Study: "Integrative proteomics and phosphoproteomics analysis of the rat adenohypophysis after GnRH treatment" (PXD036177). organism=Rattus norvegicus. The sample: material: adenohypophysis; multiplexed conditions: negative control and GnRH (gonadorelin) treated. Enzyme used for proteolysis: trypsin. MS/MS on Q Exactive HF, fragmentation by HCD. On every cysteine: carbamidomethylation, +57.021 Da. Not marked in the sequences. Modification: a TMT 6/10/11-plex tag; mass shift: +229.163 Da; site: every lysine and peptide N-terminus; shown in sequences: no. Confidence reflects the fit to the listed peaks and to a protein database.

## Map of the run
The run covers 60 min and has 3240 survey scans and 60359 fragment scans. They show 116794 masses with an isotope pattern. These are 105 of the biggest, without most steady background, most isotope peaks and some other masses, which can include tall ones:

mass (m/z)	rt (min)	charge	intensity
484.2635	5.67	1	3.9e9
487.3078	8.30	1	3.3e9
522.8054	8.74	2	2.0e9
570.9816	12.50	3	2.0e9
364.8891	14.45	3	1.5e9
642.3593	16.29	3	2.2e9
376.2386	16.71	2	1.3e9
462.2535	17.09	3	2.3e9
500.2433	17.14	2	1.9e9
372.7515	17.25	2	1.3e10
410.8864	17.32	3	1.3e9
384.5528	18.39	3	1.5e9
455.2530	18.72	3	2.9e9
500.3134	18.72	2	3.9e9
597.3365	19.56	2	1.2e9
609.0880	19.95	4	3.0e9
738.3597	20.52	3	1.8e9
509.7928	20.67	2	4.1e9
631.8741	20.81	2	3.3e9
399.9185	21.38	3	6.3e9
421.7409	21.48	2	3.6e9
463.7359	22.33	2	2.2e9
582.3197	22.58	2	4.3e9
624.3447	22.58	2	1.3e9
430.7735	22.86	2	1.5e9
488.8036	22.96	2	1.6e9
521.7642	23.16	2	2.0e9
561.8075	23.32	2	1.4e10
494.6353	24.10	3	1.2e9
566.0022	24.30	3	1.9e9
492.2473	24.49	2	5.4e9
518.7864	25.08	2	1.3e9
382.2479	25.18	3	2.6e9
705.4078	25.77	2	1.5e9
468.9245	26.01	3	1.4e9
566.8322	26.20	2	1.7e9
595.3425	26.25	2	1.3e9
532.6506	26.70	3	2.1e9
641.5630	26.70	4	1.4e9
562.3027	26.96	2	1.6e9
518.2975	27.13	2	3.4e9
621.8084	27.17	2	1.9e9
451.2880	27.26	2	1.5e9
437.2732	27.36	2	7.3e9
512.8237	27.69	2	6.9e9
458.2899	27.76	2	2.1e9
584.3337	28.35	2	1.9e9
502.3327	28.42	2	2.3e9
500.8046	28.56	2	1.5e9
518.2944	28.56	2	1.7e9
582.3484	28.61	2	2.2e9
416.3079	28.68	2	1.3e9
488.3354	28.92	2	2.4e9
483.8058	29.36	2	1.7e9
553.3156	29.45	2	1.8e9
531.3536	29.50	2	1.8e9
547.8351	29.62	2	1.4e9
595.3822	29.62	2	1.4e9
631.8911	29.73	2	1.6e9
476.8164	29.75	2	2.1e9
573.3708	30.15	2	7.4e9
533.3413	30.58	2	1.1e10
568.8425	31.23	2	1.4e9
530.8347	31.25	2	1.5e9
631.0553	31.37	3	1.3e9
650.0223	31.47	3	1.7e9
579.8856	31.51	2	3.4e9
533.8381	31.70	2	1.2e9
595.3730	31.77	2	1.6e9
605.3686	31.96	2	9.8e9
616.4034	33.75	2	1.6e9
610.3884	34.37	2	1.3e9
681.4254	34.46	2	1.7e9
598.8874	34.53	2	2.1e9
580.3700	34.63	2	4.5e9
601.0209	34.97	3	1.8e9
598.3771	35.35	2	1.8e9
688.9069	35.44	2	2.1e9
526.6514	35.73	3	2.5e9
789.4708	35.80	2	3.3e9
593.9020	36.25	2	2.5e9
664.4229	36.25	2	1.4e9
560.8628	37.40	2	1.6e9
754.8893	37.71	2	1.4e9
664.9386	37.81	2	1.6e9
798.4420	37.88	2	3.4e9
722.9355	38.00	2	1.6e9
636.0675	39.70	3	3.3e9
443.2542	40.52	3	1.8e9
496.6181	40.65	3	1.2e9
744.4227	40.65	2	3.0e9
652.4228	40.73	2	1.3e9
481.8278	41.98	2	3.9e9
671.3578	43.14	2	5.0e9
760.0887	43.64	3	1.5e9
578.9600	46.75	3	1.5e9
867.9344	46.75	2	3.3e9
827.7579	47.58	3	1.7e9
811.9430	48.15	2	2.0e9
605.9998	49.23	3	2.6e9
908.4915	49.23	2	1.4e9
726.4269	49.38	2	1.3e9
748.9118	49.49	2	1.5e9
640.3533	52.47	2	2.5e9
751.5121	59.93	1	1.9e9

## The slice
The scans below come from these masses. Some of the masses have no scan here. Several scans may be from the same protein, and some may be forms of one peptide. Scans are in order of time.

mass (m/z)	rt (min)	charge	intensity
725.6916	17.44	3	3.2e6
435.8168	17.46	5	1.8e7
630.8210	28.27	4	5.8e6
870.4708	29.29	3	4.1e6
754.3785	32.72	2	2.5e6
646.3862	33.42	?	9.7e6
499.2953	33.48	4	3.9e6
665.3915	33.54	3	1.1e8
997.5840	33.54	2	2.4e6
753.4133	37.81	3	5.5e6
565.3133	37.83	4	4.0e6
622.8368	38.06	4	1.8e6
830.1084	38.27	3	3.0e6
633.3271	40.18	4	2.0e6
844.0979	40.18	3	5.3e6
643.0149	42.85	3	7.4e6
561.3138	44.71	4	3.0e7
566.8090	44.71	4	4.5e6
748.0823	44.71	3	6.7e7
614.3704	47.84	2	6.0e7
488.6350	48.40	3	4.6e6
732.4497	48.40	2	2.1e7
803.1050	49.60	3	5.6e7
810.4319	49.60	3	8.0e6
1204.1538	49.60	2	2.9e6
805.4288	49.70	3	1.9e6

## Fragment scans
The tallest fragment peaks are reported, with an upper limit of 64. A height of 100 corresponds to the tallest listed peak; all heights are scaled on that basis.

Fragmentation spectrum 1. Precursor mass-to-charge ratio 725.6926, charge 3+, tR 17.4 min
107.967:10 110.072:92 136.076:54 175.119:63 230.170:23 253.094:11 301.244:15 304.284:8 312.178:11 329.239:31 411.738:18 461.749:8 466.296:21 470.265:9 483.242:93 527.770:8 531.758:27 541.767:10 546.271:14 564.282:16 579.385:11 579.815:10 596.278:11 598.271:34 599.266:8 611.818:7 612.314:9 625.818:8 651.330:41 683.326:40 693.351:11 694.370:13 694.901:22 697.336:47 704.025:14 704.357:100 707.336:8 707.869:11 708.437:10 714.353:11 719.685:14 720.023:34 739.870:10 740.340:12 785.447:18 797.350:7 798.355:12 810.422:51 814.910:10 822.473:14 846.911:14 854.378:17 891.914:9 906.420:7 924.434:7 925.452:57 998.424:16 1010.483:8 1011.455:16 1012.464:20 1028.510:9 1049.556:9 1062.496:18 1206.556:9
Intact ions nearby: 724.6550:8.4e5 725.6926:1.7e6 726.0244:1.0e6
What each peak is: 175.119 is y1 +R; 312.178 is y2 +H; 483.242 is y4 +GN; 598.271 is y5 +D; 697.336 is y6 +V; 810.422 is y7 +I; 925.452 is y8 +D; 1062.496 is y9 +H; 531.758 is y9^2; 1206.556 is y11 +GS; 329.239 is b1 +V; 466.296 is b2 +H; 579.385 is b3 +L; 822.473 is b5 +EN; 411.738 is b5^2; 625.818 is b9^2; 683.326 is b10^2 +D; 739.870 is b11^2 +I; 846.911 is b13^2 +VD; 1049.556 is b8-CH4SO; 301.244 is a1; 704.357 is precursor-CH4SO^3; 719.685 is precursor-H2O^3; 720.023 is precursor-NH3^3; 253.094 is int(HD); 110.072 is immonium H; 230.170 is tag ion
Proposed sequence: VHLENM(ox)GSHDIVDGNHR (0.99)
From: Spectrin beta chain (Sptbn1, A6JQC5)

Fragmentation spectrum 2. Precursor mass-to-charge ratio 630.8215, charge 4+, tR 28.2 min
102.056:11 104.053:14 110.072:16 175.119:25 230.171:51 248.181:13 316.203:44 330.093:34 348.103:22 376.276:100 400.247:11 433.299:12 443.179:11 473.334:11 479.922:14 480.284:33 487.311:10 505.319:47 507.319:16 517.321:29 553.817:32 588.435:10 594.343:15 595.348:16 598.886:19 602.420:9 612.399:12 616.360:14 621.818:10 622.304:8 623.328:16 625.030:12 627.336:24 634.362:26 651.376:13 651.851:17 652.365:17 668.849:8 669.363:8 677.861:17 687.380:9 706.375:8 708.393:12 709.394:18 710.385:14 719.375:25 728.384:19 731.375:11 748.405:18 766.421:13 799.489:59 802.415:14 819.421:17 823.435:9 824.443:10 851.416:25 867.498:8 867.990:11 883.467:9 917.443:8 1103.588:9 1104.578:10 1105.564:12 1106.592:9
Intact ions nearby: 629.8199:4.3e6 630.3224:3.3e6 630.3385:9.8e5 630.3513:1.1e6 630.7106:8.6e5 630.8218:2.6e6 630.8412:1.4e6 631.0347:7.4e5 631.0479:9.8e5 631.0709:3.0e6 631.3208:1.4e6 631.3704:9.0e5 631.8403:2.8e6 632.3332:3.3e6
What each peak is: 376.276 is y1 +K; 505.319 is y2 +E; 634.362 is y3 +E; 748.405 is y4 +N; 480.284 is b4^2; 553.817 is b5^2 +F; 627.336 is b6^2 +M(ox); 677.861 is b7^2 +T; 728.384 is b8^2 +T; 851.416 is b10^2 +MD; 487.311 is y2-H2O; 731.375 is y4-NH3; 802.415 is y5-NH3; 917.443 is y6-NH3; 668.849 is b7-H2O^2; 719.375 is b8-H2O^2; 102.056 is immonium E; 104.053 is immonium M; 230.171 is tag ion
Proposed sequence: KQEDFM(ox)TTMDANEEK (0.99)
From: Spectrin beta chain (Sptbn1, A6JQC5)

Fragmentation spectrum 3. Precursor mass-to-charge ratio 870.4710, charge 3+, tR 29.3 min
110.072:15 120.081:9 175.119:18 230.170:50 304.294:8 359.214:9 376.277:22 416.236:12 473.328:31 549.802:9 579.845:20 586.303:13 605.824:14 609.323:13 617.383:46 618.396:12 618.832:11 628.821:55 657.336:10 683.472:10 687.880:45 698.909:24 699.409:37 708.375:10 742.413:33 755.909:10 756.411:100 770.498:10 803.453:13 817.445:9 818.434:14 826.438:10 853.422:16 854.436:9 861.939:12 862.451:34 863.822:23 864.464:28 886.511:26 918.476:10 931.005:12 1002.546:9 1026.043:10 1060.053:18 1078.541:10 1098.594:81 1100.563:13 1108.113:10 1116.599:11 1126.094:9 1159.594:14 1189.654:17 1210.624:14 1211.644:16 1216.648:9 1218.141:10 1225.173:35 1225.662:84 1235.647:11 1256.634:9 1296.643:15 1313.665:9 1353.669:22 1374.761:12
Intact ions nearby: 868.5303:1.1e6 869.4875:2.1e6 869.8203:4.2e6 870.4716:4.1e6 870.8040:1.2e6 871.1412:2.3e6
What each peak is: 175.119 is y1 +R; 886.511 is y8; 1098.594 is y10 +PD; 549.802 is y10^2; 1235.647 is y11 +H; 1126.094 is y18^2; 359.214 is b1 +E; 579.845 is b6^2; 1374.761 is b8 +SE; 687.880 is b8^2; 756.411 is b9^2 +H; 862.451 is b11^2 +PD; 1218.141 is b18^2; 609.323 is y11-H2O^2; 864.464 is precursor-H2O^3; 110.072 is immonium H; 230.170 is tag ion
Proposed sequence: EAEKLESEHPDQAQAILSR (0.90)
From: Spectrin beta chain (Sptbn1, A6JQC5)

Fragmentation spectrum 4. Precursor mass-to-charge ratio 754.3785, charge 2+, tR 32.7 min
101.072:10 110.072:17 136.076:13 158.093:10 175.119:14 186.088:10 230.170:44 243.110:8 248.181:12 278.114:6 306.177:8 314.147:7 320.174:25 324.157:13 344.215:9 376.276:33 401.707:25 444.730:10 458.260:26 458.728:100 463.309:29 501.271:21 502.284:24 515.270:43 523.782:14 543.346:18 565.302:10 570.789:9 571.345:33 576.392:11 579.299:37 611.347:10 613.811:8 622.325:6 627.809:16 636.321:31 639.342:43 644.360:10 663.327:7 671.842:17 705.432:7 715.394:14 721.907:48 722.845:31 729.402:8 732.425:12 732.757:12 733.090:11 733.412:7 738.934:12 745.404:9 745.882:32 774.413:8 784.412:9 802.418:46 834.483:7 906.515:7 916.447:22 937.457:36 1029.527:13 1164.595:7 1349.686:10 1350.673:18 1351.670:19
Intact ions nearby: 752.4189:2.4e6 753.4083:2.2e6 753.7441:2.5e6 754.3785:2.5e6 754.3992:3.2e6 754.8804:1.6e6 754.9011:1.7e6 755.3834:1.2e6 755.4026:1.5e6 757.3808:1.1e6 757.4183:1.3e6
What each peak is: 502.284 is b3 +SNA; 639.342 is b4 +H; 401.707 is b5^2 +Y; 916.447 is b6 +N; 458.728 is b6^2; 1029.527 is b7 +L; 515.270 is b7^2; 579.299 is b8^2 +Q; 636.321 is b9^2 +N; 671.842 is b10^2 +A; 570.789 is b8-NH3^2; 627.809 is b9-NH3^2; 663.327 is b10-NH3^2; 611.347 is a4; 314.147 is int(QNA); 101.072 is immonium Q; 110.072 is immonium H; 136.076 is immonium Y; 230.170 is tag ion
Proposed sequence: SNAHYNLQNAF (0.99)
From: Spectrin beta chain (Sptbn1, A6JQC5)

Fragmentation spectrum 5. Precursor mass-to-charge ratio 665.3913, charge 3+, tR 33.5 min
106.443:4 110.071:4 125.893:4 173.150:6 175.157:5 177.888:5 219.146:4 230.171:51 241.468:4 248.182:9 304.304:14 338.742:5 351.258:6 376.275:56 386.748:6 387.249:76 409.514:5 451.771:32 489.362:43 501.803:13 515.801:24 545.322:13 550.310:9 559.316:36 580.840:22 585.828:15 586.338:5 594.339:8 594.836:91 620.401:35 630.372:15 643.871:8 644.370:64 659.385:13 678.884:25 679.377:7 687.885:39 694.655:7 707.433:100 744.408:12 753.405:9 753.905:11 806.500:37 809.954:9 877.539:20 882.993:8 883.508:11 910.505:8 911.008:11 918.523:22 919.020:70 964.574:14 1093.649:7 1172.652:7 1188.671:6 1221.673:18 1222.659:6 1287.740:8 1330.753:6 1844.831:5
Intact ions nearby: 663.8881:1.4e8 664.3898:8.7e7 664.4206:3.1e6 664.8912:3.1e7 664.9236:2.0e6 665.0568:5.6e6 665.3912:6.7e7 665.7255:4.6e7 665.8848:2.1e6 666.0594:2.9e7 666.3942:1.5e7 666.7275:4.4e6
What each peak is: 376.275 is y1 +K; 489.362 is y2 +L; 620.401 is y3 +M; 707.433 is y4 +S; 806.500 is y5 +V; 877.539 is y6 +A; 964.574 is y7 +S; 1221.673 is y9 +EQ; 387.249 is b3^2 +AKD; 451.771 is b4^2 +E; 515.801 is b5^2 +Q; 559.316 is b6^2 +S; 1188.671 is b7 +A; 594.836 is b7^2; 1287.740 is b8 +V; 644.370 is b8^2; 687.885 is b9^2 +S; 753.405 is b10^2 +M; 809.954 is b11^2 +L; 550.310 is b6-H2O^2; 585.828 is b7-H2O^2; 678.884 is b9-H2O^2; 679.377 is b9-NH3^2; 744.408 is b10-H2O^2; 659.385 is precursor-H2O^3; 230.171 is tag ion; 753.905 is b10^2 iso1
Proposed sequence: AKDEQSAVSMLK (0.99)
From: Spectrin beta chain (Sptbn1, A6JQC5)

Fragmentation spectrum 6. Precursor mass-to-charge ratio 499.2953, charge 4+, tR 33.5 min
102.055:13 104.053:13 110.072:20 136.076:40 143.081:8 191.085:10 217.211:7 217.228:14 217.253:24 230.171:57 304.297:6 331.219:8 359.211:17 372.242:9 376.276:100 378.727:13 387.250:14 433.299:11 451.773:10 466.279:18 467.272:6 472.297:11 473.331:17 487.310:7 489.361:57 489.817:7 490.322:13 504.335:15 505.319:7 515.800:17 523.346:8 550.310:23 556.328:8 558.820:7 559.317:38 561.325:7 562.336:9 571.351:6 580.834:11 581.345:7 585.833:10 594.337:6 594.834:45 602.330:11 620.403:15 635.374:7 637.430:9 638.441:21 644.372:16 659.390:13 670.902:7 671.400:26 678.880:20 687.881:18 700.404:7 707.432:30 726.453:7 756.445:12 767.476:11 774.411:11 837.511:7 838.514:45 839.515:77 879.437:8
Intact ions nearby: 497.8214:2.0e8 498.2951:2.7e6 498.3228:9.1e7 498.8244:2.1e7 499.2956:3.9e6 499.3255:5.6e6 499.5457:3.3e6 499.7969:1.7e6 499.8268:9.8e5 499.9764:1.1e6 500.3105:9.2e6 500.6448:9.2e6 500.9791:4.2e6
The same neutral mass as scan 5, in a different charge state and at about the same time. The peaks in common include scan 5's b6^2, b7^2, b8^2, b9^2, y1, y2, y3 and y4.
What each peak is: 376.276 is y1 +K; 489.361 is y2 +L; 620.403 is y3 +M; 707.432 is y4 +S; 387.250 is b3^2 +AKD; 451.773 is b4^2 +E; 515.800 is b5^2 +Q; 559.317 is b6^2 +S; 594.834 is b7^2 +A; 644.372 is b8^2 +V; 687.881 is b9^2 +S; 602.330 is y9-H2O^2; 550.310 is b6-H2O^2; 585.833 is b7-H2O^2; 678.880 is b9-H2O^2; 102.055 is immonium E; 104.053 is immonium M; 230.171 is tag ion
Proposed sequence: AKDEQSAVSMLK (0.99)
From: Spectrin beta chain (Sptbn1, A6JQC5)

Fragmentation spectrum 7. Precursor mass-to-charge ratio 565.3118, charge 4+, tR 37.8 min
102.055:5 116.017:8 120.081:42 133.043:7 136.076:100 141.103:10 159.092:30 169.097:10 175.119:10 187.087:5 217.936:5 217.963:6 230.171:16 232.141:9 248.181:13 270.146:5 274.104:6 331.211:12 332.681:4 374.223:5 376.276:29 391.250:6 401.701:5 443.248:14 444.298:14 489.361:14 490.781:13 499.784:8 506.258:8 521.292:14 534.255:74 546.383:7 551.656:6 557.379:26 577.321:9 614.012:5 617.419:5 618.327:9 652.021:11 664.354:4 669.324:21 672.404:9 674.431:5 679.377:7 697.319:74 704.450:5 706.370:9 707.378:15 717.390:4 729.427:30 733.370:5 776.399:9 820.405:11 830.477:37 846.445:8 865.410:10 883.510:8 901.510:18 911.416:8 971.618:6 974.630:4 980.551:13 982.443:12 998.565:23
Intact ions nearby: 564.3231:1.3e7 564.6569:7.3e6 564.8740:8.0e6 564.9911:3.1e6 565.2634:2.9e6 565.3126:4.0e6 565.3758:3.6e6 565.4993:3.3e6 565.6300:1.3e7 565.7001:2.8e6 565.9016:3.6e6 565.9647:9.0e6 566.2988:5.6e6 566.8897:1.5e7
What each peak is: 376.276 is y1 +K; 489.361 is y2 +I; 546.383 is y3 +G; 674.431 is y4 +Q; 618.327 is b4; 717.390 is b5 +V; 846.445 is b6 +E; 102.055 is immonium E; 230.171 is tag ion
Proposed sequence: DVSSVELLM(ox)NNHQGIK (0.90)
From: Spectrin beta chain (Sptbn1, A6JQC5)
Likely also present: GSCYPATGDLLVGR (3+), giving 175.119 is y1; 232.141 is y2; 331.211 is y3; 374.223 is b2; 534.255 is b3; 557.379 is y5; 672.404 is y6; 697.319 is b4; 729.427 is y7; 830.477 is y8; 865.410 is b6; 901.510 is y9; 998.565 is y10

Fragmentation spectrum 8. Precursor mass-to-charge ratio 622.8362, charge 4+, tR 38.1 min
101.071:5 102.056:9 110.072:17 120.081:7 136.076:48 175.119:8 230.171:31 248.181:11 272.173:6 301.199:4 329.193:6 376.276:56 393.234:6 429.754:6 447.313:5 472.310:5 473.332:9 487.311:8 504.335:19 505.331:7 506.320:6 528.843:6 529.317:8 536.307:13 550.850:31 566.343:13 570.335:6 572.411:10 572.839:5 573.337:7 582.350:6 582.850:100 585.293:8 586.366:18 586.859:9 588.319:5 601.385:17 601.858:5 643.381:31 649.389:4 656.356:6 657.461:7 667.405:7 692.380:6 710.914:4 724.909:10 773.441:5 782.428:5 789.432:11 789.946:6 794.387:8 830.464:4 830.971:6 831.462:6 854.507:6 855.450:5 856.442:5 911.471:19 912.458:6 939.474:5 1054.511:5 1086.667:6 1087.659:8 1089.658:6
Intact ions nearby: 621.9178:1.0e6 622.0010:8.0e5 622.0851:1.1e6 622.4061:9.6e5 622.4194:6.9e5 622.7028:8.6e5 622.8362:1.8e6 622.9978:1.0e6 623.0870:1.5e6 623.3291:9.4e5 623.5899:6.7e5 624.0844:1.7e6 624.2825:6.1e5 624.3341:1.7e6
What each peak is: 376.276 is y1 +K; 504.335 is y2 +Q; 667.405 is y3 +Y; 782.428 is y4 +D; 911.471 is y5 +E; 472.310 is b4^2; 528.843 is b5^2 +I; 586.366 is b6^2 +D; 643.381 is b7^2 +N; 724.909 is b8^2 +Y; 789.432 is b9^2 +E; 487.311 is y2-NH3; 649.389 is y3-H2O; 101.071 is immonium Q; 102.056 is immonium E; 136.076 is immonium Y; 230.171 is tag ion
Proposed sequence: IKNEIDNYEEDYQK (0.99)
From: Spectrin beta chain (Sptbn1, A6JQC5)

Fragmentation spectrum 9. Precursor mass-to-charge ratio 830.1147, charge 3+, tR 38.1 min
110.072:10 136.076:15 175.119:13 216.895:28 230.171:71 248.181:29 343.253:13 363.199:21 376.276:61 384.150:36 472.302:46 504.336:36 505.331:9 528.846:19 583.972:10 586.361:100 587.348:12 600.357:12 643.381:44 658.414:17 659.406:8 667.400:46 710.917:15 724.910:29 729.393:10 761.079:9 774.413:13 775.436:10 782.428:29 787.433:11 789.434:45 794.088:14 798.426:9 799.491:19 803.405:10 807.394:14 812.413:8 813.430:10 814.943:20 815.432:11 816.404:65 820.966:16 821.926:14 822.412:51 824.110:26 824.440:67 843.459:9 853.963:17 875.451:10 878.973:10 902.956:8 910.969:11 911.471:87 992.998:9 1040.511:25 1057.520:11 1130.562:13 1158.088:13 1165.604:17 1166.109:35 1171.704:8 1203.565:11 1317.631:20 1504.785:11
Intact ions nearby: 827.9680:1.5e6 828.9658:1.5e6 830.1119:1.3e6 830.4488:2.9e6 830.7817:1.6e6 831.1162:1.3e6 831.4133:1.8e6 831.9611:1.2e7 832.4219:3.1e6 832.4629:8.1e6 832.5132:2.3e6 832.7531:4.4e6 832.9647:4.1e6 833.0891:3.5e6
Same neutral mass as scan 8, in a different charge state and at about the same time. Shared peaks include scan 8's b7^2, b8^2, b9^2, y1, y2, y3, y4 and y5.
What each peak is: 376.276 is y1 +K; 504.336 is y2 +Q; 667.400 is y3 +Y; 782.428 is y4 +D; 911.471 is y5 +E; 1040.511 is y6 +E; 1203.565 is y7 +Y; 1317.631 is y8 +N; 343.253 is b1 +I; 472.302 is b4^2 +KNE; 528.846 is b5^2 +I; 1171.704 is b6 +D; 586.361 is b6^2; 643.381 is b7^2 +N; 724.910 is b8^2 +Y; 789.434 is b9^2 +E; 853.963 is b10^2 +E; 992.998 is b12^2 +DY; 902.956 is b11-NH3^2; 824.110 is precursor-H2O^3; 824.440 is precursor-NH3^3; 136.076 is immonium Y; 230.171 is tag ion
Proposed sequence: IKNEIDNYEEDYQK (0.99)
From: Spectrin beta chain (Sptbn1, A6JQC5)

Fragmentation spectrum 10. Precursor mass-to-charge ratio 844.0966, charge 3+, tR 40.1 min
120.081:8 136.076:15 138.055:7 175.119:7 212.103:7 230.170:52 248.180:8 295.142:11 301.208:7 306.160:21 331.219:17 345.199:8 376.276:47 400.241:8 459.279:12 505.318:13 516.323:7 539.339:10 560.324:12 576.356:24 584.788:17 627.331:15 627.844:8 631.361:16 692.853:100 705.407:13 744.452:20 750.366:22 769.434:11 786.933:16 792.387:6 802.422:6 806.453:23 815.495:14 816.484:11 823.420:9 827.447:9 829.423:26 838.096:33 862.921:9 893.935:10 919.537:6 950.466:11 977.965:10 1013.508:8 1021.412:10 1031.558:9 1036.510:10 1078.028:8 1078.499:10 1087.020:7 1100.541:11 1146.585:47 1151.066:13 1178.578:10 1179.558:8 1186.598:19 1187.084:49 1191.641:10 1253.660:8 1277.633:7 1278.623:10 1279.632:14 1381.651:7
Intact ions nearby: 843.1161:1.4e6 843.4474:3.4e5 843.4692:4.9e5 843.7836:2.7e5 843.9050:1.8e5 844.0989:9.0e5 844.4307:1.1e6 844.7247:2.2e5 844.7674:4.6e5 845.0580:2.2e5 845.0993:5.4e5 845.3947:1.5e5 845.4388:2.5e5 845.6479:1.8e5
What each peak is: no ion series assigned
Proposed sequence: no confident match

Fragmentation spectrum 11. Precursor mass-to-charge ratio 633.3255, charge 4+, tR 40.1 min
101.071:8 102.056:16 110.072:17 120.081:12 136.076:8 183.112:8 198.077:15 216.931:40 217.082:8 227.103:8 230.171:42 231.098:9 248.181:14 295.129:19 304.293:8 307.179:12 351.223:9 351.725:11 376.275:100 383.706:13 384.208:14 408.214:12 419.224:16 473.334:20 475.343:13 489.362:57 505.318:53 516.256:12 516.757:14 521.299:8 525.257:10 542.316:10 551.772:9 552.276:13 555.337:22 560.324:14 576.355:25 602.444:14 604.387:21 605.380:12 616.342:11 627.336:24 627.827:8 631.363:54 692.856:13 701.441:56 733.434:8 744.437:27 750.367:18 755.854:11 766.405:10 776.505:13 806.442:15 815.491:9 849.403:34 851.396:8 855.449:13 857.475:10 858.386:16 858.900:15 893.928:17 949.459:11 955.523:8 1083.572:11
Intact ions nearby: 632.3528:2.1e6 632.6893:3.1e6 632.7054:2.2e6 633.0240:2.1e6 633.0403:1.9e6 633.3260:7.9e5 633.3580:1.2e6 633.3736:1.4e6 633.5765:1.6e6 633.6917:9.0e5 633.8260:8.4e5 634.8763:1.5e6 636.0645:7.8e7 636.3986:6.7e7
What each peak is: 376.275 is y1 +K; 505.318 is y2 +E; 576.355 is y3 +A; 806.442 is y5 +TE; 616.342 is y9^2; 750.367 is y11^2 +D(na)M; 893.928 is y14^2 +ASE; 560.324 is b3 +TQT; 631.363 is b4 +A; 744.437 is b5 +I; 815.491 is b6 +A; 849.403 is y13-H2O^2; 542.316 is b3-H2O; 101.071 is immonium Q; 102.056 is immonium E; 230.171 is tag ion
Proposed sequence: TQTAIASEDMPNTLTEAEK plus a sodium ion in place of a proton (+21.982 Da), site not determined (0.90)
From: Spectrin beta chain (Sptbn1, A6JQC5)

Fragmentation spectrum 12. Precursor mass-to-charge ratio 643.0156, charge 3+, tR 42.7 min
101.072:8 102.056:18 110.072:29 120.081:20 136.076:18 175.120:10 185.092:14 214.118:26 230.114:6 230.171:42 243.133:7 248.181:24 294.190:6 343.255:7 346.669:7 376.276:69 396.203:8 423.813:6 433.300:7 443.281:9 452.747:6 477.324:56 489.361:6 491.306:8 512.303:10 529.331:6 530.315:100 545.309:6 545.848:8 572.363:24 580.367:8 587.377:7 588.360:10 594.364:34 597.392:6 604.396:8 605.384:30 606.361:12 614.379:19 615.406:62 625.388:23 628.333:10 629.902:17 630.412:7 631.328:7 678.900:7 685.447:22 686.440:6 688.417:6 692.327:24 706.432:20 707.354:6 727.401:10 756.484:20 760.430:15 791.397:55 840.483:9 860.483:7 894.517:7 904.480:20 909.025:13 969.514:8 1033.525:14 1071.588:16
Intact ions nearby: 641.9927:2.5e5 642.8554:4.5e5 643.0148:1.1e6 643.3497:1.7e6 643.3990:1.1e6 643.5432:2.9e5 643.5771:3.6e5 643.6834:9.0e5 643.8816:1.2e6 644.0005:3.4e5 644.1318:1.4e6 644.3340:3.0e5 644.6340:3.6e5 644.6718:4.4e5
What each peak is: 376.276 is y1 +K; 477.324 is y2 +T; 605.384 is y3 +Q; 706.432 is y4 +T; 894.517 is y6 +ST; 692.327 is b3 +M(ox)WE; 791.397 is b4 +V; 904.480 is b5 +L; 1033.525 is b6 +E; 587.377 is y3-H2O; 588.360 is y3-NH3; 294.190 is y3-H2O^2; 688.417 is y4-H2O; 628.333 is b3-CH4SO; 727.401 is b4-CH4SO; 840.483 is b5-CH4SO; 101.072 is immonium Q; 102.056 is immonium E; 230.171 is tag ion
Proposed sequence: M(ox)WEVLESTTQTK (0.99)
From: Spectrin beta chain (Sptbn1, A6JQC5)

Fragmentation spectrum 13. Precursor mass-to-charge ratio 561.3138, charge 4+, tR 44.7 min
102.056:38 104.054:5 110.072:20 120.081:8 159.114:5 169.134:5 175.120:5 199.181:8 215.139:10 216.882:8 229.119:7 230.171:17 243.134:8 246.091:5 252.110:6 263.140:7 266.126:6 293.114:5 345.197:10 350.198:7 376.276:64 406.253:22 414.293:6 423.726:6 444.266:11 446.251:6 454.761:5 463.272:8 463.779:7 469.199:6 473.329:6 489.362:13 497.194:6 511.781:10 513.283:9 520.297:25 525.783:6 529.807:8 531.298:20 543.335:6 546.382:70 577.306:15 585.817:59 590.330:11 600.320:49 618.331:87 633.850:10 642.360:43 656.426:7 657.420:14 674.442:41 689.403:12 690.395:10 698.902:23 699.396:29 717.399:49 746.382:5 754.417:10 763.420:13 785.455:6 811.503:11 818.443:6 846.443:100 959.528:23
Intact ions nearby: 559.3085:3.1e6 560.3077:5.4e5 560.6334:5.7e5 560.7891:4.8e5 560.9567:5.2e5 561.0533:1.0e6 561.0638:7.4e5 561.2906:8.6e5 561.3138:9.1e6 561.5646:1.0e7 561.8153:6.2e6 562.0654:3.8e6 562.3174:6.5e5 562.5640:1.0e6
Against scan 7, this peptide measures about 15.99 Da lighter. Shared peaks include that scan's b4, b5, b6, y1, y2, y3 and y4.
What each peak is: 376.276 is y1 +K; 489.362 is y2 +I; 546.382 is y3 +G; 674.442 is y4 +Q; 811.503 is y5 +H; 406.253 is y5^2; 463.272 is y6^2 +N; 520.297 is y7^2 +N; 585.817 is y8^2 +M; 642.360 is y9^2 +L; 698.902 is y10^2 +L; 763.420 is y11^2 +E; 345.197 is b1 +D; 444.266 is b2 +V; 531.298 is b3 +S; 618.331 is b4 +S; 717.399 is b5 +V; 846.443 is b6 +E; 959.528 is b7 +L; 656.426 is y4-H2O; 657.420 is y4-NH3; 454.761 is y6-NH3^2; 511.781 is y7-NH3^2; 577.306 is y8-NH3^2; 633.850 is y9-NH3^2; 690.395 is y10-NH3^2; 754.417 is y11-H2O^2; 513.283 is b3-H2O; 689.403 is a5; 818.443 is a6; 215.139 is int(EL-CO); 229.119 is int(VE); 243.134 is int(EL); 246.091 is int(MN); 252.110 is int(NH); 266.126 is int(HQ); 497.194 is int(MNNH); 102.056 is immonium E; 104.054 is immonium M; 110.072 is immonium H; 230.171 is tag ion
Proposed sequence: DVSSVELLMNNHQGIK (0.99)
From: Spectrin beta chain (Sptbn1, A6JQC5)

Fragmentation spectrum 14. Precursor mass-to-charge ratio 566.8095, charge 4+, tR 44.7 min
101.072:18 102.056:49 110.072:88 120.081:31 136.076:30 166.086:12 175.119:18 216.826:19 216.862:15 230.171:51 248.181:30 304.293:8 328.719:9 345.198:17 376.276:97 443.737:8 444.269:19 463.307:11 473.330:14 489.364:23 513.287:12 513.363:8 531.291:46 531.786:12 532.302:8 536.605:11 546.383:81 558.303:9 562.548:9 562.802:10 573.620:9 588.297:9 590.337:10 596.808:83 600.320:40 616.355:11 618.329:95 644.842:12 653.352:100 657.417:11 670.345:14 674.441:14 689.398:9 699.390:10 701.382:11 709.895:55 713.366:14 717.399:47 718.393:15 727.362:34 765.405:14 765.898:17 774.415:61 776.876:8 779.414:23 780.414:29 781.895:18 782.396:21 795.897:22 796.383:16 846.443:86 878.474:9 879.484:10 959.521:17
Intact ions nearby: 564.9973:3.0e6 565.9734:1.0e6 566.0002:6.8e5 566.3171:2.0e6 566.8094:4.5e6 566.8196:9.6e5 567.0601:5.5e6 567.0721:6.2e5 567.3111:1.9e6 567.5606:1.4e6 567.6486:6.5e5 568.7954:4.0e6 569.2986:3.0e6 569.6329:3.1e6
What each peak is: no ion series assigned
Proposed sequence: no confident match

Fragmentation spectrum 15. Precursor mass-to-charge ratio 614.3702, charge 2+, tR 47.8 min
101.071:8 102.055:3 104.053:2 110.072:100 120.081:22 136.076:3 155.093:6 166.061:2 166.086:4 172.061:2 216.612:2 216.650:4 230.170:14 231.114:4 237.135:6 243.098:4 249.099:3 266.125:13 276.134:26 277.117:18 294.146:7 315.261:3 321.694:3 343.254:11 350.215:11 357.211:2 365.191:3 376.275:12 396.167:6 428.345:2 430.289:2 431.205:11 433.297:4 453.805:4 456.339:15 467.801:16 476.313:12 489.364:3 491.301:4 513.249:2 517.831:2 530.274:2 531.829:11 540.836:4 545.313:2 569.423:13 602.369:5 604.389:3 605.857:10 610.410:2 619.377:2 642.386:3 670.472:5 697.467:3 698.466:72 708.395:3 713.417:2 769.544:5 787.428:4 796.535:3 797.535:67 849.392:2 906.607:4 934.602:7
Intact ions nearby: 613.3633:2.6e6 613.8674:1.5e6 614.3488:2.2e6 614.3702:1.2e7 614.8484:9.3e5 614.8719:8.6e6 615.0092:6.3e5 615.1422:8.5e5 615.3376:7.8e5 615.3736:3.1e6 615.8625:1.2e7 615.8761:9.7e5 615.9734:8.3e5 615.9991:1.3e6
What each peak is: 166.086 is y1 +F; 294.146 is y2 +Q; 431.205 is y3 +H; 530.274 is y4 +V; 343.254 is b1 +L; 456.339 is b2 +I; 569.423 is b3 +L; 698.466 is b4 +E; 797.535 is b5 +V; 934.602 is b6 +H; 467.801 is b6^2; 531.829 is b7^2 +Q; 276.134 is y2-H2O; 277.117 is y2-NH3; 513.249 is y4-NH3; 315.261 is a1; 428.345 is a2; 670.472 is a4; 769.544 is a5; 605.857 is precursor-NH3^2; 237.135 is int(VH); 266.125 is int(HQ); 365.191 is int(VHQ); 101.071 is immonium Q; 102.055 is immonium E; 110.072 is immonium H; 120.081 is immonium F; 230.170 is tag ion
Proposed sequence: LILEVHQF (0.99)
From: Spectrin beta chain (Sptbn1, A6JQC5)

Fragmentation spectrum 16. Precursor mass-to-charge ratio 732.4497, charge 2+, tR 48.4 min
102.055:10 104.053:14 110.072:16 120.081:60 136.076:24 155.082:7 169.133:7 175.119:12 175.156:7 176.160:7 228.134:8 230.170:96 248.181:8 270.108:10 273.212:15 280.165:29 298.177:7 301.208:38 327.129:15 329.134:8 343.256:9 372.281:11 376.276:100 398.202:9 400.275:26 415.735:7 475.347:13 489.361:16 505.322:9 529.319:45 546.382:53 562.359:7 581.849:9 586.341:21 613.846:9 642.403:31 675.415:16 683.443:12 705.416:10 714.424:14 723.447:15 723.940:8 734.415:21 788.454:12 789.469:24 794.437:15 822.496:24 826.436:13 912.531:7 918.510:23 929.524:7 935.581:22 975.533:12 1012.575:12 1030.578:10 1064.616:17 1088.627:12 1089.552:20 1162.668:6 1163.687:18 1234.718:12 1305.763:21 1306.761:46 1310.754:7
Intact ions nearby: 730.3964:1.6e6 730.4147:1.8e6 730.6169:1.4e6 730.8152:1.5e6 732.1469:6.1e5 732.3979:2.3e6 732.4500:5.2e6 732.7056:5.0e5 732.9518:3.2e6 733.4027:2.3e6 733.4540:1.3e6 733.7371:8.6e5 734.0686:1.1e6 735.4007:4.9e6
What each peak is: 376.276 is y1 +K; 489.361 is y2 +L; 546.382 is y3 +G; 675.415 is y4 +E; 822.496 is y5 +F; 935.581 is y6 +L; 1064.616 is y7 +E; 1163.687 is y8 +V; 301.208 is b1 +A; 400.275 is b2 +V; 529.319 is b3 +E; 642.403 is b4 +L; 789.469 is b5 +F; 918.510 is b6 +E; 975.533 is b7 +G; 1088.627 is b8 +L; 273.212 is a1; 372.281 is a2; 723.447 is precursor-H2O^2; 723.940 is precursor-NH3^2; 102.055 is immonium E; 120.081 is immonium F; 230.170 is tag ion
Proposed sequence: AVELFEGLK (0.99)
From: Branched-chain-amino-acid aminotransferase, cytosolic (Bcat1, P54690)

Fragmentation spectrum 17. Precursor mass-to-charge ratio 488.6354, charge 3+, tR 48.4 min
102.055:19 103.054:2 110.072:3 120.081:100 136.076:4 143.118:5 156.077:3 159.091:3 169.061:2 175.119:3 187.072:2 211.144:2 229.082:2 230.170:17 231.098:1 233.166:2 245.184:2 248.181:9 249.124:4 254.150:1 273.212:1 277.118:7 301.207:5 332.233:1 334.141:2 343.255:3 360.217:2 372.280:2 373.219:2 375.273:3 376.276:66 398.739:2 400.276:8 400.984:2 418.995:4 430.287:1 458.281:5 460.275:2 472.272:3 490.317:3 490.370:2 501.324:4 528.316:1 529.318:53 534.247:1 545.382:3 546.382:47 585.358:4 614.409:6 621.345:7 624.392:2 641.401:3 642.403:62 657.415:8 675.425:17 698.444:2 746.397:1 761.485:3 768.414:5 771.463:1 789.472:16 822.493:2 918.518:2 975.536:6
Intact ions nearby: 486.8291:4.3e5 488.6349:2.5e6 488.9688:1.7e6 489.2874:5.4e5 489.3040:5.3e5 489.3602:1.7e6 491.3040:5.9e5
Same neutral mass as scan 16, in a different charge state and at about the same time. Recurring here: scan 16's b4, b5, b6, b7, y1, y3, y4 and y5.
What each peak is: 376.276 is y1 +K; 245.184 is y2^2 +L; 546.382 is y3 +G; 675.425 is y4 +E; 822.493 is y5 +F; 301.207 is b1 +A; 400.276 is b2 +V; 529.318 is b3 +E; 642.403 is b4 +L; 789.472 is b5 +F; 918.518 is b6 +E; 975.536 is b7 +G; 657.415 is y4-H2O; 624.392 is b4-H2O; 771.463 is b5-H2O; 273.212 is a1; 372.280 is a2; 501.324 is a3; 614.409 is a4; 169.061 is int(EG-H2O); 187.072 is int(EG); 249.124 is int(FE-CO); 277.118 is int(FE); 334.141 is int(FEG); 102.055 is immonium E; 120.081 is immonium F; 230.170 is tag ion
Proposed sequence: AVELFEGLK (0.99)
From: Branched-chain-amino-acid aminotransferase, cytosolic (Bcat1, P54690)

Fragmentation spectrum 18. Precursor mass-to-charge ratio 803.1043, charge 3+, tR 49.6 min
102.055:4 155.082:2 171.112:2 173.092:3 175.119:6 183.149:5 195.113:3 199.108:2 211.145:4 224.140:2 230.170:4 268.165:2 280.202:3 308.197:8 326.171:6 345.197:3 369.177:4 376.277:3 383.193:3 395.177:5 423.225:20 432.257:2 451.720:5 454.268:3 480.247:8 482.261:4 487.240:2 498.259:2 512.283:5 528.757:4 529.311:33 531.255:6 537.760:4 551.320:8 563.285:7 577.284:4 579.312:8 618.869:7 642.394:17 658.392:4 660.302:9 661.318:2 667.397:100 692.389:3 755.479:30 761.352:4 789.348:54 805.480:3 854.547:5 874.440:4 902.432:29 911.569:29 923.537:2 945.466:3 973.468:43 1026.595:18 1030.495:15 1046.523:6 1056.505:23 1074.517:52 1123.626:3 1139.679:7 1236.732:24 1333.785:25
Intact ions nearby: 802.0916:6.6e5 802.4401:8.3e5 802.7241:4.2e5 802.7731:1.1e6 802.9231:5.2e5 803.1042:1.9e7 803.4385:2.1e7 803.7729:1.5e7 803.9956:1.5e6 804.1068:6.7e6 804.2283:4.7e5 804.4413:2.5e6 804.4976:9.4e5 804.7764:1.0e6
What each peak is: 175.119 is y1 +R; 432.257 is y4 +GVT; 529.311 is y5 +P; 642.394 is y6 +L; 755.479 is y7 +I; 854.547 is y8 +V; 911.569 is y9 +G; 1026.595 is y10 +D; 1139.679 is y11 +L; 1236.732 is y12 +P; 618.869 is y12^2; 1333.785 is y13 +P; 667.397 is y13^2; 345.197 is b1 +D; 660.302 is b4 +GEE; 789.348 is b5 +E; 902.432 is b6 +L; 973.468 is b7 +A; 1074.517 is b8 +T; 512.283 is y5-NH3; 658.392 is y13-H2O^2; 1056.505 is b8-H2O; 761.352 is a5; 874.440 is a6; 1046.523 is a8; 155.082 is int(PG); 171.112 is int(TP-CO); 173.092 is int(AT); 183.149 is int(PL-CO); 195.113 is int(PP); 199.108 is int(TP); 211.145 is int(PL); 268.165 is int(LPG); 308.197 is int(PPL); 326.171 is int(PLD); 383.193 is int(PLDG); 423.225 is int(PPLD); 480.247 is int(PPLDG); 482.261 is int(PLDGV); 579.312 is int(PPLDGV); 102.055 is immonium E; 230.170 is tag ion
Proposed sequence: DGEEELATPPLDGVILPGVTR (0.99)
From: Branched-chain-amino-acid aminotransferase, cytosolic (Bcat1, P54690)

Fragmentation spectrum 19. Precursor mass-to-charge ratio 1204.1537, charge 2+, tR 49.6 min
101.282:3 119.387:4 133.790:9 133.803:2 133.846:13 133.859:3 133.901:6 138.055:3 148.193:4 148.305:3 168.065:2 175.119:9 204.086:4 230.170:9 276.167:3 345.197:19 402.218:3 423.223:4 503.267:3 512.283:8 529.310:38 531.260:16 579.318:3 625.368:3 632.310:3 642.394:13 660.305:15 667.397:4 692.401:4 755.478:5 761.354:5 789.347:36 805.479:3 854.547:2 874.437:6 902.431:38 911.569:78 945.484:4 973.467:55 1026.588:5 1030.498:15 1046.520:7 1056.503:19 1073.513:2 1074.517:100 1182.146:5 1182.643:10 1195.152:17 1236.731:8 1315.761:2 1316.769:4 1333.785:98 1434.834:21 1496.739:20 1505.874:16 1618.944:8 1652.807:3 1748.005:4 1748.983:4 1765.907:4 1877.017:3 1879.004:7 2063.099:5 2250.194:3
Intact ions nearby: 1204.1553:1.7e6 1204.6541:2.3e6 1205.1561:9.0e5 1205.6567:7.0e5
Same neutral mass as scan 18, in a different charge state and at about the same time. The peaks in common include that scan's y6, y7, y8, y9, y10, y12, y13 and y13^2.
What each peak is: 175.119 is y1 +R; 276.167 is y2 +T; 529.310 is y5 +PGV; 642.394 is y6 +L; 755.478 is y7 +I; 854.547 is y8 +V; 911.569 is y9 +G; 1026.588 is y10 +D; 1236.731 is y12 +PL; 1333.785 is y13 +P; 667.397 is y13^2; 1434.834 is y14 +T; 1505.874 is y15 +A; 1618.944 is y16 +L; 1748.005 is y17 +E; 2063.099 is y20 +GEE; 345.197 is b1 +D; 402.218 is b2 +G; 531.260 is b3 +E; 660.305 is b4 +E; 789.347 is b5 +E; 902.431 is b6 +L; 973.467 is b7 +A; 1074.517 is b8 +T; 1496.739 is b12; 1765.907 is b15 +GVI; 1879.004 is b16 +L; 512.283 is y5-NH3; 625.368 is y6-NH3; 1316.769 is y13-NH3; 1056.503 is b8-H2O; 503.267 is a3; 632.310 is a4; 761.354 is a5; 874.437 is a6; 1046.520 is a8; 1195.152 is precursor-H2O^2; 423.223 is int(PPLD); 579.318 is int(PPLDGV); 230.170 is tag ion
Proposed sequence: DGEEELATPPLDGVILPGVTR (0.99)
From: Branched-chain-amino-acid aminotransferase, cytosolic (Bcat1, P54690)

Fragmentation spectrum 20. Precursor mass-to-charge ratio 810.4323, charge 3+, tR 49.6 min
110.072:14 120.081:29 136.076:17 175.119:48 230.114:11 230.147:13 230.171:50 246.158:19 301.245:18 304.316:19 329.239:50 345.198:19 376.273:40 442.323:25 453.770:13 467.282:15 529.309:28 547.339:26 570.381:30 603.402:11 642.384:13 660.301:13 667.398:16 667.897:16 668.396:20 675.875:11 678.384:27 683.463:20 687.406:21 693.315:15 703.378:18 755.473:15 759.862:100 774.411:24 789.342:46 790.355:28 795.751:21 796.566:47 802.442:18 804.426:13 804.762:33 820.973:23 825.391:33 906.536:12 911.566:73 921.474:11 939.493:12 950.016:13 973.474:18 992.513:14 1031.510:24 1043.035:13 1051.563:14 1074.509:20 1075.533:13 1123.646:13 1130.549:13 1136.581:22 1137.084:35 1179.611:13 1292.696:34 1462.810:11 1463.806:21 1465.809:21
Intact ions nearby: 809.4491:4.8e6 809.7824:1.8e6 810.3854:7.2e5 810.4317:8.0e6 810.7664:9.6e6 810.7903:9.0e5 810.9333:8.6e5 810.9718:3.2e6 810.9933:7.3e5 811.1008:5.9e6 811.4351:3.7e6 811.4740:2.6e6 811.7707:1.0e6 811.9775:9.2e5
Relative to scan 19, the neutral mass is about 21.98 Da heavier. The peaks in common include that scan's b5, b7, b8, y1, y5, y6, y7 and y9. Moved by the same mass, divided by the ion's charge: that scan's y13^2 to 678.384.
What each peak is: 175.119 is y1 +R; 529.309 is y5; 642.384 is y6 +L; 755.473 is y7 +I; 911.566 is y9 +GV; 678.384 is y13^2; 820.973 is y16^2 +LAT; 950.016 is y18^2 +EE; 1043.035 is y20^2 +GE; 345.198 is b1 +D; 660.301 is b4 +GEE; 789.342 is b5 +E; 973.474 is b7 +LA; 1074.509 is b8 +T; 804.426 is precursor-H2O^3; 804.762 is precursor-NH3^3; 230.171 is tag ion
Proposed sequence: DGEEELATPPLDGVILPGVTR and a sodium ion in place of a proton (+21.982 Da), position not fixed by the fragments (0.90)
From: Branched-chain-amino-acid aminotransferase, cytosolic (Bcat1, P54690)

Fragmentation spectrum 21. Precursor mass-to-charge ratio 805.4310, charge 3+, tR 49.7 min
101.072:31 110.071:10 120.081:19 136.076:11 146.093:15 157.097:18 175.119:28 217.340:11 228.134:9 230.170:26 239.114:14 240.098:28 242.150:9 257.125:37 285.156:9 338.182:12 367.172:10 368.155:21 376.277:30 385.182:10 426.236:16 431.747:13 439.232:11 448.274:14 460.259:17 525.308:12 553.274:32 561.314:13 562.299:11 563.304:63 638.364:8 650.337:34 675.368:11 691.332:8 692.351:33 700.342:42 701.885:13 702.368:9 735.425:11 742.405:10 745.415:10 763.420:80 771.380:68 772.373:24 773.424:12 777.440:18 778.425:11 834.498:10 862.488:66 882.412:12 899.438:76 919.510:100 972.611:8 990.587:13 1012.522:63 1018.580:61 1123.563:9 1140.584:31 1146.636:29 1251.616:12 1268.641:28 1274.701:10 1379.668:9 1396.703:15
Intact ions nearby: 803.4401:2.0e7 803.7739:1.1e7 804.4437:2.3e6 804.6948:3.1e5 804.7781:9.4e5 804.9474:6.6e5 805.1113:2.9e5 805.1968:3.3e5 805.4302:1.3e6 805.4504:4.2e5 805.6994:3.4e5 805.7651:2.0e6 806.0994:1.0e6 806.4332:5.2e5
What each peak is: 175.119 is y1 +R; 338.182 is y2 +Y; 439.232 is y3 +T; 553.274 is y4 +N; 700.342 is y5 +F; 771.380 is y6 +A; 899.438 is y7 +Q; 1012.522 is y8 +L; 1140.584 is y9 +Q; 1268.641 is y10 +Q; 1396.703 is y11 +Q; 448.274 is b2 +FA; 563.304 is b3 +N(deam); 650.337 is b4 +S; 763.420 is b5 +L; 862.488 is b6 +V; 919.510 is b7 +G; 1018.580 is b8 +V; 1146.636 is b9 +Q; 1274.701 is b10 +Q; 882.412 is y7-NH3; 1123.563 is y9-NH3; 1251.616 is y10-NH3; 1379.668 is y11-NH3; 745.415 is b5-H2O; 735.425 is a5; 834.498 is a6; 990.587 is a8; 157.097 is int(VG); 228.134 is int(VQ); 242.150 is int(QL); 257.125 is int(QQ); 285.156 is int(GVQ); 385.182 is int(QQQ); 460.259 is int(LQAF); 101.072 is immonium Q; 120.081 is immonium F; 136.076 is immonium Y; 230.170 is tag ion
Proposed sequence: FAN(deam)SLVGVQQQLQAFNTYR (0.99)
From: Spectrin beta chain (Sptbn1, A6JQC5)

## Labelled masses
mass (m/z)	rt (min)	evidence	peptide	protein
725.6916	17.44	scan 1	VHLENM(ox)GSHDIVDGNHR	Sptbn1
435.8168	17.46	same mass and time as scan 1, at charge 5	VHLENM(ox)GSHDIVDGNHR	Sptbn1
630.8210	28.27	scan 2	KQEDFM(ox)TTMDANEEK	Sptbn1
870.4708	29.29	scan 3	EAEKLESEHPDQAQAILSR	Sptbn1
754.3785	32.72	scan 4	SNAHYNLQNAF	Sptbn1
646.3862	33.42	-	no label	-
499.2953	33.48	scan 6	AKDEQSAVSMLK	Sptbn1
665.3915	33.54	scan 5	AKDEQSAVSMLK	Sptbn1
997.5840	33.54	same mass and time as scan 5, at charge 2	AKDEQSAVSMLK	Sptbn1
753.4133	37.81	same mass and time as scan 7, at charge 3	DVSSVELLM(ox)NNHQGIK	Sptbn1
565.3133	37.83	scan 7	DVSSVELLM(ox)NNHQGIK	Sptbn1
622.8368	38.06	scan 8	IKNEIDNYEEDYQK	Sptbn1
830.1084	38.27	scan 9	IKNEIDNYEEDYQK	Sptbn1
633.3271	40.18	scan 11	TQTAIASEDMPNTLTEAEK with a sodium ion in place of a proton (+21.982 Da) (unlocalised)	Sptbn1
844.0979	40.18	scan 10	no label	-
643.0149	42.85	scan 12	M(ox)WEVLESTTQTK	Sptbn1
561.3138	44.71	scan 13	DVSSVELLMNNHQGIK	Sptbn1
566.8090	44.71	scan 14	no label	-
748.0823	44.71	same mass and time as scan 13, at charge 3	DVSSVELLMNNHQGIK	Sptbn1
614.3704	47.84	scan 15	LILEVHQF	Sptbn1
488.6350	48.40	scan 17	AVELFEGLK	Bcat1
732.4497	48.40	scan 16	AVELFEGLK	Bcat1
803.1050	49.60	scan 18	DGEEELATPPLDGVILPGVTR	Bcat1
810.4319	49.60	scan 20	DGEEELATPPLDGVILPGVTR and a sodium ion in place of a proton (+21.982 Da), position not fixed by the fragments	Bcat1
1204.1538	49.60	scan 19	DGEEELATPPLDGVILPGVTR	Bcat1
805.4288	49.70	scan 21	FAN(deam)SLVGVQQQLQAFNTYR	Sptbn1

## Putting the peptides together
- Scans 1, 2, 3, 4, 5, 6, 7, 8, 9, 11, 12, 13, 15 and 21: 11 peptides of Spectrin beta chain (Sptbn1, A6JQC5). These scans cover residues 128-144, 228-238, 330-348, 1018-1036, 1081-1099, 1107-1120, 1210-1224, 1361-1372, 1621-1632, 1942-1957 and 2015-2022 of its 2363 residues.
- Scans 16, 17, 18, 19 and 20: 2 peptides of Branched-chain-amino-acid aminotransferase, cytosolic (Bcat1, P54690). These scans cover residues 116-124 and 296-316 of its 411 residues.